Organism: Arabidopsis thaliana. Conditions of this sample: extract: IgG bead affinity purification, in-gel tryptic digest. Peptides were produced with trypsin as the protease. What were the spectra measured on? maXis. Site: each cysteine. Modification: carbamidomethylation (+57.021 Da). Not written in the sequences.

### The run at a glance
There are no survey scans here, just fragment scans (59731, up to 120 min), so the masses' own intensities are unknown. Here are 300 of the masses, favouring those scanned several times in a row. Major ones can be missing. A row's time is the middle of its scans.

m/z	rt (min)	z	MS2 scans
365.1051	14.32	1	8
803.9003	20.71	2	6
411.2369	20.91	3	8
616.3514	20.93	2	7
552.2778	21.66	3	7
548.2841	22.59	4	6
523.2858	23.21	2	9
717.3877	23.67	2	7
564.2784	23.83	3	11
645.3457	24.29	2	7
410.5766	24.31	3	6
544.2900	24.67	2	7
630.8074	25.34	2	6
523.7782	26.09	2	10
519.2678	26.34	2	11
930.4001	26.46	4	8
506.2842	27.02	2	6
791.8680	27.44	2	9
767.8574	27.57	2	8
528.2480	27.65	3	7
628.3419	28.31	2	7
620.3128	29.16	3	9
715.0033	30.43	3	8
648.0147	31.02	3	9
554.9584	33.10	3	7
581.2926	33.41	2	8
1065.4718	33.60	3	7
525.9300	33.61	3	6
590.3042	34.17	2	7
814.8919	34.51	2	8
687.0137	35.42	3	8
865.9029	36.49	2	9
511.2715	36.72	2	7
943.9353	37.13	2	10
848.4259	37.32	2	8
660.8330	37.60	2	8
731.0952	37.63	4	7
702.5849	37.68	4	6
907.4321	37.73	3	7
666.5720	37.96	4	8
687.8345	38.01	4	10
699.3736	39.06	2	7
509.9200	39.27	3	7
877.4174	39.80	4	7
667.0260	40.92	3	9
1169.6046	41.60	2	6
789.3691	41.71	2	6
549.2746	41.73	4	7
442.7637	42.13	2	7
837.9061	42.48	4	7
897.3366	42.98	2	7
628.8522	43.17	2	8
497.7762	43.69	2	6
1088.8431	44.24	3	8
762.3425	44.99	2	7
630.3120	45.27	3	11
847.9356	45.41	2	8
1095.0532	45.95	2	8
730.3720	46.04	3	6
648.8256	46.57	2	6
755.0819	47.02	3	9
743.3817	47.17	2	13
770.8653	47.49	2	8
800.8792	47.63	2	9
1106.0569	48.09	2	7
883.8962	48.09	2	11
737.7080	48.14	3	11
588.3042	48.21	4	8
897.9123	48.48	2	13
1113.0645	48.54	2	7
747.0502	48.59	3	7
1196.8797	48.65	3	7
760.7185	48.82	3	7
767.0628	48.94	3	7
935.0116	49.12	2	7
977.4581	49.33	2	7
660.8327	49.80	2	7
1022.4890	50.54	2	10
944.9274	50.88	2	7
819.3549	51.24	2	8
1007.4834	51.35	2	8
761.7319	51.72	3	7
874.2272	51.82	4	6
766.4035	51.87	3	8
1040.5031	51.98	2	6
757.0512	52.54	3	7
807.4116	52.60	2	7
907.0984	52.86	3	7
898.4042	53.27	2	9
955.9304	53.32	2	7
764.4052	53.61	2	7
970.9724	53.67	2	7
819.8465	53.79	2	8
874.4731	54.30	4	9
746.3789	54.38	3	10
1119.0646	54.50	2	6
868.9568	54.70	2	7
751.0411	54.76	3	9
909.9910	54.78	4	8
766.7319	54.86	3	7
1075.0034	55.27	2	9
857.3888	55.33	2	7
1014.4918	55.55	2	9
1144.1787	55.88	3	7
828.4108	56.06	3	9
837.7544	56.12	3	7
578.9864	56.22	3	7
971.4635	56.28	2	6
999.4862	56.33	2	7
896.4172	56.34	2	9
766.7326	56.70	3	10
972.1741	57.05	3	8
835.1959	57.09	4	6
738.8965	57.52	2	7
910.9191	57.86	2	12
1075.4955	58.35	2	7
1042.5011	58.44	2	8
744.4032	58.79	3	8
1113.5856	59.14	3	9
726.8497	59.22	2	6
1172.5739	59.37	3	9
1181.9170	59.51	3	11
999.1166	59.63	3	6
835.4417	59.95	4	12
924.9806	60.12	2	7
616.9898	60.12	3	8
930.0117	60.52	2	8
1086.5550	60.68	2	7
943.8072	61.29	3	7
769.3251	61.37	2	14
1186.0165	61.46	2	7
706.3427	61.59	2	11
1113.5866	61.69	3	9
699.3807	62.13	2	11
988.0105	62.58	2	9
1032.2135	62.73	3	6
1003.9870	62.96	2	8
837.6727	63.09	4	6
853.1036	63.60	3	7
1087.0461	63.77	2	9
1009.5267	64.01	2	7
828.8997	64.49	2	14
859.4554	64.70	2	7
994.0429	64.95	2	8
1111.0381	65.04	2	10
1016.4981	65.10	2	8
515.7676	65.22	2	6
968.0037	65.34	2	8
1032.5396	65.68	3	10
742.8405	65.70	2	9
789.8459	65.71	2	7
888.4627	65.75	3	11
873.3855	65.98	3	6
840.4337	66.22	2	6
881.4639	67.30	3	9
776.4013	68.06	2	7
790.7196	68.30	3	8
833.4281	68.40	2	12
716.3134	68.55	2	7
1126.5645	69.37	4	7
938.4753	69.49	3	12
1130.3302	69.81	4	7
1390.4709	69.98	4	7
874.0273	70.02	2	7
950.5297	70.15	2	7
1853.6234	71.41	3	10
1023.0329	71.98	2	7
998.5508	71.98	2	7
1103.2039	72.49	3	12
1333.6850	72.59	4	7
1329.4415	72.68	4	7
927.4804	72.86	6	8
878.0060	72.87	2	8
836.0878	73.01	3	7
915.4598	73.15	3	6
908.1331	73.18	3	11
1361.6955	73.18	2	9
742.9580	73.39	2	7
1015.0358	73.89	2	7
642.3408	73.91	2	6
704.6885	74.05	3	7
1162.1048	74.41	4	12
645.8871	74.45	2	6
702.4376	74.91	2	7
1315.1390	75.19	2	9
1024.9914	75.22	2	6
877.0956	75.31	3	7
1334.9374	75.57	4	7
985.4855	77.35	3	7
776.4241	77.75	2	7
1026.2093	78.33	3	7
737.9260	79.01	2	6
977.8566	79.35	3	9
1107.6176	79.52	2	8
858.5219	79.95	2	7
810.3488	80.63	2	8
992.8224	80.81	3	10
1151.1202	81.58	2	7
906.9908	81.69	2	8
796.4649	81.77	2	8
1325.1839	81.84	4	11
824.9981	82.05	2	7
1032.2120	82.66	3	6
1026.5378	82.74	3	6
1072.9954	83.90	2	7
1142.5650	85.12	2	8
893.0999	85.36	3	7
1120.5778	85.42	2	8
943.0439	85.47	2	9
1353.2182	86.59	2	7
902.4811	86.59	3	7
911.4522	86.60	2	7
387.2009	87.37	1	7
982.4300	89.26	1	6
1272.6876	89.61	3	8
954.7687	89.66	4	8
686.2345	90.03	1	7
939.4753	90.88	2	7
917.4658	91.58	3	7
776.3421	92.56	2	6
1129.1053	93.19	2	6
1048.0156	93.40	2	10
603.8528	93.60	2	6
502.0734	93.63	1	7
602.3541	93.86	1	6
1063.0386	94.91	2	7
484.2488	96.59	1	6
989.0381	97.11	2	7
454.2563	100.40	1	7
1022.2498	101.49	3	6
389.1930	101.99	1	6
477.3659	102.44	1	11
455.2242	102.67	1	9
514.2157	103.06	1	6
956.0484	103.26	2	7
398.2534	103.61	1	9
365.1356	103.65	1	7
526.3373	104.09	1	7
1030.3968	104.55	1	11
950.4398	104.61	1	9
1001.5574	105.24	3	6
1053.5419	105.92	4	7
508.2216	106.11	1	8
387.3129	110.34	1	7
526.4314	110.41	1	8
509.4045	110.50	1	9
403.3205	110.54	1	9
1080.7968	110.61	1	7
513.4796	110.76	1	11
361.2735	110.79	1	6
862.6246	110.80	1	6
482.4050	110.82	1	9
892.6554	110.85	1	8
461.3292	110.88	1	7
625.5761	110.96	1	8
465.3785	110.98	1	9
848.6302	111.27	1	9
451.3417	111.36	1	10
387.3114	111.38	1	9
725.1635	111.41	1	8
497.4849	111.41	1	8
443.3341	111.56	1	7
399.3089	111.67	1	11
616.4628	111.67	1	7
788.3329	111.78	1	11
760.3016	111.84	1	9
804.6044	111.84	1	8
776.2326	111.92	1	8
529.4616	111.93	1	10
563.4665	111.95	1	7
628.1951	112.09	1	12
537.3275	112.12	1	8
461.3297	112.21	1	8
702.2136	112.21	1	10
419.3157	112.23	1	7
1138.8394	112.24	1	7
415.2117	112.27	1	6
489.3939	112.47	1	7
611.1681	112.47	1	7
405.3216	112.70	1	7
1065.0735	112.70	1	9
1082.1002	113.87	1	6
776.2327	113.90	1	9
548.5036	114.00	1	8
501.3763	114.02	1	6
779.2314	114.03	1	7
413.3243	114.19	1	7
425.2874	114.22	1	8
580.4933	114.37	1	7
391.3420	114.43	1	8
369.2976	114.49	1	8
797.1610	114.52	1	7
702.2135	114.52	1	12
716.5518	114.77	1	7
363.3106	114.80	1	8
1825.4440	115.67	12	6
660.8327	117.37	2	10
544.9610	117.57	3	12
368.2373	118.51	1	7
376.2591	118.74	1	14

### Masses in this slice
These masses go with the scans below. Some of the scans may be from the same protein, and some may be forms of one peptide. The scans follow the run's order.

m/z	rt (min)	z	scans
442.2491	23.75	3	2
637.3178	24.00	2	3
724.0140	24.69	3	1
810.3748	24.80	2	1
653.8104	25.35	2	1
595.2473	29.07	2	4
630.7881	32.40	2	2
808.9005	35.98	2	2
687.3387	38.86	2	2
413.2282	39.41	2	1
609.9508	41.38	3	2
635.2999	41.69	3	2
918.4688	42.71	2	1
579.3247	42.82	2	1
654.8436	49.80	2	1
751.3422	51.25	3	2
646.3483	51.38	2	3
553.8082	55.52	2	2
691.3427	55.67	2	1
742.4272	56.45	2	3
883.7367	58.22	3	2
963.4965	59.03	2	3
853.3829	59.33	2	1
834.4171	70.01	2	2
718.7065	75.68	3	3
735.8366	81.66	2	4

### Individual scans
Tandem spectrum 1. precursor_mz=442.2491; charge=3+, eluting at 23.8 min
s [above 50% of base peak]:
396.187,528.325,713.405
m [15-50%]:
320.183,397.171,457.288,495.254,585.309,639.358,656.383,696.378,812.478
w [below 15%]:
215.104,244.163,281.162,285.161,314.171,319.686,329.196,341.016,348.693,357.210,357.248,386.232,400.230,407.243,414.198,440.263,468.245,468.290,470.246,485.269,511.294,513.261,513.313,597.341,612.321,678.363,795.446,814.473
Best match: unknown

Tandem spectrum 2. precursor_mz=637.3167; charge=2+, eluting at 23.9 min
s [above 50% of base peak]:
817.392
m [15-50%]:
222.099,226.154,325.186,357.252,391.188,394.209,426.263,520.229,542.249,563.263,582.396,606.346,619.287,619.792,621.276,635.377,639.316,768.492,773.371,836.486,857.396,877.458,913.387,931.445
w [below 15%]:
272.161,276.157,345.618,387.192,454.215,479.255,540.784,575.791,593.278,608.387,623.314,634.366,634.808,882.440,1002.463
Best match: LGTANPVTEDEK
Confidence in the match: 99%
Alternative assignments: -
Ion assignments: y7 817.392, y5 621.276, y8 931.445, int PVTED 542.249, b4-H2O 325.186, y4 520.229, y3 391.188, y9 1002.463, y2 276.157, b3 272.161

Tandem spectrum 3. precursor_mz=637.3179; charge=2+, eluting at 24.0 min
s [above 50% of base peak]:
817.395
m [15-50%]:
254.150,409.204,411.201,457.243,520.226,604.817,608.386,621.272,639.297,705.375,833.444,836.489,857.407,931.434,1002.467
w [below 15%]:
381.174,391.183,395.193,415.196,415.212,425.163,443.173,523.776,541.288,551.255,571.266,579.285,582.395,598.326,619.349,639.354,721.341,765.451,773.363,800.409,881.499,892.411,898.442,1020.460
The same precursor as scan 2 and at about the same time. Recurring here: scan 2's y3, y4, y5, y7, y8 and y9.
Best match: LGTANPVTEDEK
Confidence in the match: 99%
Alternative assignments: -
Ion assignments: y7 817.395, y5 621.272, y8 931.434, b3-H2O 254.150, y9 1002.467, b5 457.243, y4 520.226, y7++ 409.204, y3 391.183

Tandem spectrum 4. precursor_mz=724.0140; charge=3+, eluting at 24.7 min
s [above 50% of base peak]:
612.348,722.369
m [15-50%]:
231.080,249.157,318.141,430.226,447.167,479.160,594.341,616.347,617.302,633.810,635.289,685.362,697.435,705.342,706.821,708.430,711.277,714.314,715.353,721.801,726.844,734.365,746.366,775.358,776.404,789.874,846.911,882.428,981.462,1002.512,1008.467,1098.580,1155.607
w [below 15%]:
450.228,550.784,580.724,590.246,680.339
Best match: YGVSANSPQPQVVHNSSDAGR
Confidence in the match: 90%
Alternative assignments: -
Ion assignments: b15++ 789.874, y14++ 746.366, y12++ 633.810, y16++ 846.911, y17++ 882.428

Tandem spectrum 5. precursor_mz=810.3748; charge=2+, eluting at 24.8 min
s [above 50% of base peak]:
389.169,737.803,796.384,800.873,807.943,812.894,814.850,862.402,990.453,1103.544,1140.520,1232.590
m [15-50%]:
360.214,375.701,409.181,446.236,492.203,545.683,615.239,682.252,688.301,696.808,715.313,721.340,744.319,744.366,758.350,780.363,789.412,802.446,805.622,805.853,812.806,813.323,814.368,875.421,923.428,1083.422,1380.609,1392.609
Best match: NLCELQSSNQSPSR
Confidence in the match: 90%
Alternative assignments: -
Ion assignments: y8 862.402, y9 990.453, y10 1103.544, y11 1232.590, y12++ 696.808, y12-NH3++ 688.301, y12 1392.609, y4 446.236, b6 758.350

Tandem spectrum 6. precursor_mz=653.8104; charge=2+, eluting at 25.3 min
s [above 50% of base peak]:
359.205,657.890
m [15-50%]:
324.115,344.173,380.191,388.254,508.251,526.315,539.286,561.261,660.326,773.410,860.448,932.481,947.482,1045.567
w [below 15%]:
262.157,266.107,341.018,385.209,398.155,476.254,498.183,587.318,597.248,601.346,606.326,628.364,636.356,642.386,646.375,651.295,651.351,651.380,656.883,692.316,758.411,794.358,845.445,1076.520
Best match: ETESSIVSDPSR
Confidence in the match: 99%
Alternative assignments: -
Ion assignments: y3 359.205, y5 561.261, y6 660.326, y8 860.448, y7 773.410, y9 947.482, y10 1076.520

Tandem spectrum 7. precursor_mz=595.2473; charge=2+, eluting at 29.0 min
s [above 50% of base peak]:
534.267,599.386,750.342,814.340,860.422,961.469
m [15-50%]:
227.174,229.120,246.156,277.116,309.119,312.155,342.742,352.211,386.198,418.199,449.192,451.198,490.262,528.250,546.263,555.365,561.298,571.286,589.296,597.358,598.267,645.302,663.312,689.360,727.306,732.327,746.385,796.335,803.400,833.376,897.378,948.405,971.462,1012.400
Best match: LDM[Oxidation]SEYMER
Confidence in the match: 99%
Alternative assignments: -
Ion assignments: y6 814.340, y8-CH4SO 1012.400, y4 598.267, y5 727.306, b2 229.120, b3-CH4SO 312.155, y7-CH4SO 897.378, y6-H2O 796.335

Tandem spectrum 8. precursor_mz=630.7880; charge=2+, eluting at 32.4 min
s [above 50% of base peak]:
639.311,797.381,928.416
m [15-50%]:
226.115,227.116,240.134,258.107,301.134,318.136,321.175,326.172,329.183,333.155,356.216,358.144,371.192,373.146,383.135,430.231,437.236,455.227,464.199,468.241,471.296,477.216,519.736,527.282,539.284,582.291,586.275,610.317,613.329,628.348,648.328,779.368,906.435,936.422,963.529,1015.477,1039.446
Best match: GFQMASGGGFSSK
Confidence in the match: 99%
Alternative assignments: -
Ion assignments: y7 639.311, y9 797.381, y10 928.416, y11-NH3 1039.446, b3 333.155, y6 582.291, y4 468.241, y3 321.175, y9-H2O 779.368, y11-H2O++ 519.736, b4 464.199

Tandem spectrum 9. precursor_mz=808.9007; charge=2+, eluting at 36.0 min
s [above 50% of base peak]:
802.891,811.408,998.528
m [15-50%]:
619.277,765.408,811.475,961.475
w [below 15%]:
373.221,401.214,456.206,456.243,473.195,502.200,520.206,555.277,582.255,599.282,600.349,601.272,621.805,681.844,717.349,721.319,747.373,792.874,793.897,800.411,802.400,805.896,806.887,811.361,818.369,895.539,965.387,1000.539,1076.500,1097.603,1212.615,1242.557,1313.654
Best match: GM[Oxidation]VTDVPETAPNLTR
Confidence in the match: 90%
Alternative assignments: -
Ion assignments: y9 998.528, b6 619.277, y5 600.349, b5 520.206, b6-CH4SO 555.277, y10 1097.603, b6-H2O 601.272, b5-CH4SO 456.206, b5-H2O 502.200, y11 1212.615, y12 1313.654

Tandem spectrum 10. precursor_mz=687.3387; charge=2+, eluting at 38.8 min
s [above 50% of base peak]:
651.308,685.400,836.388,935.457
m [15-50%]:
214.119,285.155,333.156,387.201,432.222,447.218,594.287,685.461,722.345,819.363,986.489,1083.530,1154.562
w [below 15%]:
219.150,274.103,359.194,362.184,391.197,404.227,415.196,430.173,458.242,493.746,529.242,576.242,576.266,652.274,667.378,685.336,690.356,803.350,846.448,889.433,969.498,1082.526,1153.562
Best match: ESGLPGSIAEAADR via the M+1 peak
Confidence in the match: 65%
Alternative assignments: none of these - 35%
Ion assignments: y10 986.489, b12 1083.530, y4 432.222, y4-NH3 415.196, y9 889.433, b3 274.103, y10++ 493.746

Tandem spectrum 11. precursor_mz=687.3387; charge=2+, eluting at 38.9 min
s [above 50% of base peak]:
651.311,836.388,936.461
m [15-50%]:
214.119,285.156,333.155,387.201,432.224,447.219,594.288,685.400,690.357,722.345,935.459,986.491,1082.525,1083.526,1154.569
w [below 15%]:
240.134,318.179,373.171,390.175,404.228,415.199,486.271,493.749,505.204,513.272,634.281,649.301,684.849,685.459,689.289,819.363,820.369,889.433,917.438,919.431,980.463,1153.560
Best match: ESGLPGSIAEAADR via the M+1 peak
Confidence in the match: 55%
Alternative assignments: none of these - 45%
Ion assignments: b12 1083.526, y10 986.491, y4 432.224, y4-NH3 415.199, y9 889.433, y10++ 493.749

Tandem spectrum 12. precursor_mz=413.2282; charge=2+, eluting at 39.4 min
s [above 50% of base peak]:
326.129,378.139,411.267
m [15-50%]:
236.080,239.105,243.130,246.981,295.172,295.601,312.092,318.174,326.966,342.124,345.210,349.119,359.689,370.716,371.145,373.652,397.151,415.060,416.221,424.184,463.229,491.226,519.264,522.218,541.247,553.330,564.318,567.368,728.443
Best match: none found

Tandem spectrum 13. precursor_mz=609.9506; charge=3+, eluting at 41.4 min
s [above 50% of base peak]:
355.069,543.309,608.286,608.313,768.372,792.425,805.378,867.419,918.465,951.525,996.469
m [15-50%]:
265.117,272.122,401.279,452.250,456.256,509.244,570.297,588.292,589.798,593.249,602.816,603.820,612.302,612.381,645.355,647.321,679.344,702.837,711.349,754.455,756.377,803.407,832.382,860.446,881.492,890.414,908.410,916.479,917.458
Best match: YENQDEEKFEDIIR
Confidence in the match: 90%
Alternative assignments: -
Ion assignments: y12++ 768.372, y6 792.425, y9++ 589.798, y11-NH3++ 702.837, y10++ 647.321, y7-NH3++ 452.250, y11++ 711.349, y5 645.355, a2 265.117

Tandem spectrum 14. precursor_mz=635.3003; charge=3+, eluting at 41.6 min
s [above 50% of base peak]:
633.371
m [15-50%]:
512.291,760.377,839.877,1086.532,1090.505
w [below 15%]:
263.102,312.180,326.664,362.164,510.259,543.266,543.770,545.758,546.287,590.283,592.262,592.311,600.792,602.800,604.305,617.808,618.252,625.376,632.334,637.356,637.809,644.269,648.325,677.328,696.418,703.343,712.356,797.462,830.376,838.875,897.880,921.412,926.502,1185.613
Best match: FDEAQQVCETALSIHR
Confidence in the match: 90%
Alternative assignments: -
Ion assignments: y4 512.291, y9 1086.532, y5 625.376, y7 797.462, y6 696.418, b2 263.102, y9++ 543.770, y8 926.502, y11-H2O++ 648.325, y2 312.180, y12-H2O++ 712.356

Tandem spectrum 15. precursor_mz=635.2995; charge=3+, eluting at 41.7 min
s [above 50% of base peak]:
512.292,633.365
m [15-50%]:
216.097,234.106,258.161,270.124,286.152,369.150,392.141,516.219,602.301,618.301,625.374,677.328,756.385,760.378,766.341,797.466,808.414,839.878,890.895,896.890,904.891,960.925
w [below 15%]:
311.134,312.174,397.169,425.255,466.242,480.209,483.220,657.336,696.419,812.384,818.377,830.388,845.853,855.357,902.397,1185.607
Same precursor as scan 14 and at about the same time. The peaks in common include scan 14's y2, y4, y5, y6 and y7.
Best match: FDEAQQVCETALSIHR
Confidence in the match: 90%
Alternative assignments: -
Ion assignments: y4 512.292, int QQVC 516.219, y7 797.466, y5 625.374, b3 392.141, y6 696.419, y11++ 657.336, b7 818.377, y14-H2O++ 812.384, y10 1185.607, y2 312.174, y3 425.255

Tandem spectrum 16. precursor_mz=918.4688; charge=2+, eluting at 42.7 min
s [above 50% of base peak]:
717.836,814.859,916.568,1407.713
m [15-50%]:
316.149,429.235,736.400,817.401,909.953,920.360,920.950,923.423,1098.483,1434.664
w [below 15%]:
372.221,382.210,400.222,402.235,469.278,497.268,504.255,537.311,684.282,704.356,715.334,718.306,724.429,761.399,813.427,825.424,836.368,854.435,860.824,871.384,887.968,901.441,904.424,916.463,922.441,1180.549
Best match: SVEIPVVEEGEEHALAK
Confidence in the match: 90%
Alternative assignments: -
Ion assignments: b13++ 717.836, y13 1407.713, parent-NH3++ 909.953, b13 1434.664, b4 429.235, b3 316.149, y13++ 704.356, y8 854.435, b7 724.429, y15++ 825.424

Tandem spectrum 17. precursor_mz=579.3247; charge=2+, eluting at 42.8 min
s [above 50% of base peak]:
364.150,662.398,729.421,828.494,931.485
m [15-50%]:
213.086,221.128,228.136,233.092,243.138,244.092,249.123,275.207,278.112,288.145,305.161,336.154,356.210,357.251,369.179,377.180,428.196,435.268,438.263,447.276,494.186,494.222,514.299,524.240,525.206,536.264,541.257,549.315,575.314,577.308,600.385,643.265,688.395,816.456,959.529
Best match: unidentified

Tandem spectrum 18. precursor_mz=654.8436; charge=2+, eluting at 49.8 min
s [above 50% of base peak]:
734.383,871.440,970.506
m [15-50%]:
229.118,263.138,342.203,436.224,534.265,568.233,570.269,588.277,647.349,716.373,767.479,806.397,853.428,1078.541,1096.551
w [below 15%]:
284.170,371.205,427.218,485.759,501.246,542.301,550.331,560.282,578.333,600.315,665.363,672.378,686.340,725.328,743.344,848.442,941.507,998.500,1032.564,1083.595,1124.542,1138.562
Best match: EFLISSLESQR
Confidence in the match: 60%
Alternative assignments: none of these - 40%
Ion assignments: y7 806.397, y4-H2O 501.246, y9 1032.564

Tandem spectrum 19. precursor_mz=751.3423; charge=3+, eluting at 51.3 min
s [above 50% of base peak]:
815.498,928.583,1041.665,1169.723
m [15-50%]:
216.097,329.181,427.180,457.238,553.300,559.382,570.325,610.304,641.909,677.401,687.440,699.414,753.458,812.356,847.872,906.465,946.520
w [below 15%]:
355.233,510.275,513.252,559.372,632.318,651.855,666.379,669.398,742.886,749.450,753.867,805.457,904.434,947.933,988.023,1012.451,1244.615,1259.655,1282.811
Best match: DIESIAGEYDYASDLPHNSR
Confidence in the match: 90%
Alternative assignments: -
Ion assignments: y15++ 847.872, y5 610.304, y14++ 812.356, b4-H2O 427.180, y17++ 947.933, y18++ 1012.451, y4 513.252

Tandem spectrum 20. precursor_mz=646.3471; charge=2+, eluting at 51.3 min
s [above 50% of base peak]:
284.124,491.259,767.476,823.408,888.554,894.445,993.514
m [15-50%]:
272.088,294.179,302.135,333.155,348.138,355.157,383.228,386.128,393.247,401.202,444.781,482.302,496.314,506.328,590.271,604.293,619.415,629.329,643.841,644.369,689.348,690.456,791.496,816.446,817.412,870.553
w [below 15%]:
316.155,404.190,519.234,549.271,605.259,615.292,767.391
Best match: SDSNPTALLVFK
Confidence in the match: 99%
Alternative assignments: -
Ion assignments: y8 888.554, y8++ 444.781, int PTAL 383.228, int PTALL 496.314, y5 619.415, b4-H2O 386.128, y3 393.247, b3-H2O 272.088, y6 690.456, y4 506.328, y7 791.496, y2 294.179, y8-H2O 870.553

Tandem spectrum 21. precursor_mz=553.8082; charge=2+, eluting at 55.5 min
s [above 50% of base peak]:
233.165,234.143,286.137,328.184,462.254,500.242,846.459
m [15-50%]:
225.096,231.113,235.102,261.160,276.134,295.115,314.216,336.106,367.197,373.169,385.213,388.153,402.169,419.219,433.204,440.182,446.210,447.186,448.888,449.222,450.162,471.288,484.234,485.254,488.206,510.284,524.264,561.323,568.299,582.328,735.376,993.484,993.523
Best match: LFGDLVDISK
Confidence in the match: 99%
Alternative assignments: -
Ion assignments: y8 846.459, a2 233.165, y4 462.254, y2 234.143, int GDL 286.137, int DLV 328.184, y5 561.323, y9 993.523, b2 261.160, b4 433.204

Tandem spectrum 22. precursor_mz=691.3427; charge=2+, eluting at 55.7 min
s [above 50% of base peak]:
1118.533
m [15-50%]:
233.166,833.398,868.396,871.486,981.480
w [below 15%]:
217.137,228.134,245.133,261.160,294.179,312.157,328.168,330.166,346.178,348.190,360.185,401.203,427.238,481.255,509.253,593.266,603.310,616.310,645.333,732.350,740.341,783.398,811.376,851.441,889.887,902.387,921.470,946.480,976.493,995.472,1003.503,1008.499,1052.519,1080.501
Best match: DTIAIGAFSAMER
Confidence in the match: 99%
Alternative assignments: -
Ion assignments: y8 868.396, y9 981.480, b4 401.203, b3-H2O 312.157, y6 740.341, y10 1052.519, b3 330.166, y5 593.266, y7 811.376

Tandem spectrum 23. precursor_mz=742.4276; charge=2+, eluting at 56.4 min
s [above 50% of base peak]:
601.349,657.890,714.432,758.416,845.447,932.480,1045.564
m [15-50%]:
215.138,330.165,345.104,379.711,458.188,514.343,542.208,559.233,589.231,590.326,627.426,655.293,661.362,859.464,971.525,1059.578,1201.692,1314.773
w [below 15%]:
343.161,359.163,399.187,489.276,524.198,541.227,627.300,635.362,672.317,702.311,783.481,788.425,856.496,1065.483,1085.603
Best match: TLPISLASDNLLAR
Confidence in the match: 90%
Alternative assignments: -
Ion assignments: y10 1059.578, y8 859.464, b2 215.138, y12++ 635.362, y7 788.425

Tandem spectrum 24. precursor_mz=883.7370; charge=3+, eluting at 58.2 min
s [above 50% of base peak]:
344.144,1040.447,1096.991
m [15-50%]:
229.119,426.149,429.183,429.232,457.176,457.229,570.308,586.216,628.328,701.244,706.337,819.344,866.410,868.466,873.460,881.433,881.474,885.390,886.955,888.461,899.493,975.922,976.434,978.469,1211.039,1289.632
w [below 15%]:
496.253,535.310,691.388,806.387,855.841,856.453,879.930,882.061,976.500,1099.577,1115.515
Best match: DIDILEDEGDEDEVAKPEEFDVK
Confidence in the match: 90%
Alternative assignments: -
Ion assignments: y19++ 1096.991, y18++ 1040.447, b3 344.144, b16-NH3++ 885.390, b4 457.229, y17++ 975.922, y21++ 1211.039, b5 570.308, a4 429.232, b2 229.119, y8++ 496.253

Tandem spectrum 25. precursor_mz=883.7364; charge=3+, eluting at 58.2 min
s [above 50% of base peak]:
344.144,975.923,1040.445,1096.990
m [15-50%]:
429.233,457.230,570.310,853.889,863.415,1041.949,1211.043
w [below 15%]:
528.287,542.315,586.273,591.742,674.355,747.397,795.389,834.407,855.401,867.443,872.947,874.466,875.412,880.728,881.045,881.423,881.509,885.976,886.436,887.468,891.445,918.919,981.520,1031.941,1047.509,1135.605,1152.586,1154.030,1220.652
Same precursor as scan 24 and at about the same time. The peaks in common include scan 24's b3, b4, b5, y17++, y18++, y19++ and y21++.
Best match: DIDILEDEGDEDEVAKPEEFDVK
Confidence in the match: 90%
Alternative assignments: -
Ion assignments: y19++ 1096.990, y18++ 1040.445, y17++ 975.923, b3 344.144, b4 457.230, y21++ 1211.043, y15++ 853.889, b5 570.310, y7 863.415, a4 429.233, y18-NH3++ 1031.941, a5 542.315

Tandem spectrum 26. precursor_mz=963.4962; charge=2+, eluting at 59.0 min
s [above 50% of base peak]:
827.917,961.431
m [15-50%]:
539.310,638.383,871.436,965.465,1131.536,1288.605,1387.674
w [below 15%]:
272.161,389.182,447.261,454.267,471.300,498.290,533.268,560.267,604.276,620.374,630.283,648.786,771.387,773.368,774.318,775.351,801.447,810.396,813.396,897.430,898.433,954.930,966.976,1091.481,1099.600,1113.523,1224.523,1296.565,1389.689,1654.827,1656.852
Best match: ALSPGLVYDISTEEYIR
Confidence in the match: 90%
Alternative assignments: -
Ion assignments: y14++ 827.917, y10 1288.605, y15++ 871.436, b7 638.383, b6 539.310, y11 1387.674, b3 272.161, b8 801.447, y7 897.430, y14 1654.827, b7-H2O 620.374, y6 810.396

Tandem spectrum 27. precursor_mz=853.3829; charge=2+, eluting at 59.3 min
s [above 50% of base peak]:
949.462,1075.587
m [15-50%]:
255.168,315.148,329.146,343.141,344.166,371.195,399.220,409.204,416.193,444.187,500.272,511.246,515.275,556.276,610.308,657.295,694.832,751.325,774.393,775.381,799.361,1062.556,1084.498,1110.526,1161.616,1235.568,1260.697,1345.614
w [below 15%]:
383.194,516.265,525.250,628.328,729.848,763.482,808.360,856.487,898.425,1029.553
Best match: VTCFNDAVDQFFDK
Confidence in the match: 90%
Alternative assignments: -
Ion assignments: y4 556.276, y11 1345.614, y6 799.361, y3 409.204, b3-H2O 343.141, y9 1084.498, y7 898.425

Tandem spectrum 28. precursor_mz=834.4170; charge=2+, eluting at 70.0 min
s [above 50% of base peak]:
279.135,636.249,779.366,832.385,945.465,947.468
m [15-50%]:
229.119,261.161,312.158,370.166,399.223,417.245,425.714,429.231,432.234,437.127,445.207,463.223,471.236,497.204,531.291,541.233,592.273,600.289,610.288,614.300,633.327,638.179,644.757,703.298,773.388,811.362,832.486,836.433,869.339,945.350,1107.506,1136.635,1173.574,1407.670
Best match: LFSFDLLDADGGEIR
Confidence in the match: 99%
Alternative assignments: -
Ion assignments: y9 945.465, y8 832.385, y11 1173.574, y5 531.291, b5 610.288, y13 1407.670, int SFDL 463.223, b5-H2O 592.273, b2 261.161, int FSFD 497.204, y3 417.245

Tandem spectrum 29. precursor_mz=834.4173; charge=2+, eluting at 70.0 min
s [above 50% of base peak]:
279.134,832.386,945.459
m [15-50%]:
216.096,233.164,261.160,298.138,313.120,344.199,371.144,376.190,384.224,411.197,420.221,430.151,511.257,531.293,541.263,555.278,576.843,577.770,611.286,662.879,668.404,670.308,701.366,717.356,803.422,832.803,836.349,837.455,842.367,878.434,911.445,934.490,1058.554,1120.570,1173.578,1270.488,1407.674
The same precursor as scan 28 and at about the same time. The peaks in common include scan 28's b2, y5, y8, y9, y11 and y13.
Best match: LFSFDLLDADGGEIR
Confidence in the match: 99%
Alternative assignments: -
Ion assignments: y9 945.459, y8 832.386, y13 1407.674, y7 717.356, b2 261.160, a2 233.164, y11 1173.578, y10 1058.554, int FDL 376.190, y5 531.293

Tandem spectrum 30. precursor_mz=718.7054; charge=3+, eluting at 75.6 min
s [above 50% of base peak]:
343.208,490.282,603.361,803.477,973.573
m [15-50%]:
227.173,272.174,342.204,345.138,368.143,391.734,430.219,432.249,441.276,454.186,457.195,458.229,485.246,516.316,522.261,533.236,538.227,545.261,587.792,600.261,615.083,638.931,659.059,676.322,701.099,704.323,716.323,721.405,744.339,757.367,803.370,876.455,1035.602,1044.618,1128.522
Best match: DTQLYTDTTAAGISLLFAPR
Confidence in the match: 90%
Alternative assignments: -
Ion assignments: y4 490.282, y5 603.361, y7 803.477, y9 973.573, y3 343.208, y2 272.174, b4 458.229, b6-H2O 704.323, b3 345.138, y10 1044.618

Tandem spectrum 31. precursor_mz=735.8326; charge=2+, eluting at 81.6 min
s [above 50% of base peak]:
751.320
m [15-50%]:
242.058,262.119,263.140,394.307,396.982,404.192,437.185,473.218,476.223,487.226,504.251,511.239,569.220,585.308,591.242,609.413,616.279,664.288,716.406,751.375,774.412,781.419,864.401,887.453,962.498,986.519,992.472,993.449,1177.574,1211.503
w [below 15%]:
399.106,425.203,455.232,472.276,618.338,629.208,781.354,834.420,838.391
Best match: EMAKM[Oxidation]RETSDEK
Confidence in the match: 25%
Alternative assignments: EM[Oxidation]AKMRETSDEK - 15%; none of these - 60%
Ion assignments (top candidate): y7 864.401, b8 993.449

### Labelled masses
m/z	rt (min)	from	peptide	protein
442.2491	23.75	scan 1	unknown	-
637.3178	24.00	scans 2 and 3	LGTANPVTEDEK	KLCR3
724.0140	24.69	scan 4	YGVSANSPQPQVVHNSSDAGR	RPA1C
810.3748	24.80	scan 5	NLCELQSSNQSPSR	KLCR3
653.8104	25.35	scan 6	ETESSIVSDPSR	Uncharacterized protein (A0A654EZE2)
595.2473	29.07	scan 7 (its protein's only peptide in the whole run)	LDM[Oxidation]SEYMER	CLPD (rests on one peptide)
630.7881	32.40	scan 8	GFQMASGGGFSSK	SBT1.8
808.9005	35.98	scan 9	GM[Oxidation]VTDVPETAPNLTR	Uncharacterized protein (A0A654EZE2)
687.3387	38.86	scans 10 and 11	ESGLPGSIAEAADR via the M+1 peak (uncertain)	KLCR3, if the peptide is right
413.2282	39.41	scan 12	unknown	-
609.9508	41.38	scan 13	YENQDEEKFEDIIR	RPA1C
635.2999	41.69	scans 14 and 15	FDEAQQVCETALSIHR	KLCR3
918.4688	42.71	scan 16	SVEIPVVEEGEEHALAK	KLCR3
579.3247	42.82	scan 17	unknown	-
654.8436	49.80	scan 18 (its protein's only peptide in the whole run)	EFLISSLESQR (uncertain)	JMJ19, if the peptide is right (rests on one peptide)
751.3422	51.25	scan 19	DIESIAGEYDYASDLPHNSR	Uncharacterized protein (A0A654EZE2)
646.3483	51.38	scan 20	SDSNPTALLVFK	a variant or close relative of SBT1.8
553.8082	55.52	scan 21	LFGDLVDISK	TOL9
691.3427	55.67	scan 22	DTIAIGAFSAMER	SBT1.8
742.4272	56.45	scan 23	TLPISLASDNLLAR	Uncharacterized protein (A0A654EZE2)
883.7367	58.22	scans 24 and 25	DIDILEDEGDEDEVAKPEEFDVK	KLCR3
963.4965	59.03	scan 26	ALSPGLVYDISTEEYIR	SBT1.8
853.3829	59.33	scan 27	VTCFNDAVDQFFDK	RPA1C
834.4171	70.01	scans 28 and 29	LFSFDLLDADGGEIR	RPA1C
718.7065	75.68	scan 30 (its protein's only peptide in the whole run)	DTQLYTDTTAAGISLLFAPR	PRP8A (rests on one peptide)
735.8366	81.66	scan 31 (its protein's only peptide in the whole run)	EMAKM[Oxidation]RETSDEK (only a guess)	Uncharacterized protein (F4JY92), if the peptide is right (rests on one peptide)

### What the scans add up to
- Scans 2, 3, 5, 14, 15, 16, 24 and 25: 5 peptides of Protein KINESIN LIGHT CHAIN-RELATED 3 (KLCR3, F4HSX9). These scans cover residues 27-40, 66-88, 218-234, 293-308 and 603-614 of its 650 residues. Scans 10 and 11 may belong here too.
- Scans 4, 13, 27, 28 and 29: 4 peptides of Replication protein A 70 kDa DNA-binding subunit C (RPA1C, Q9FHJ6). These scans cover residues 156-176, 336-364 and 677-690 of its 853 residues.
- Scans 6, 9, 19 and 23: 4 peptides of Uncharacterized protein (AN1_LOCUS10104, A0A654EZE2). These scans cover residues 64-75, 258-272, 314-333 and 657-670 of its 976 residues.
- Scans 8, 20, 22 and 26: 4 peptides of Subtilisin-like protease SBT1.8 (SBT1.8, Q9ZUF6) or of its close relatives.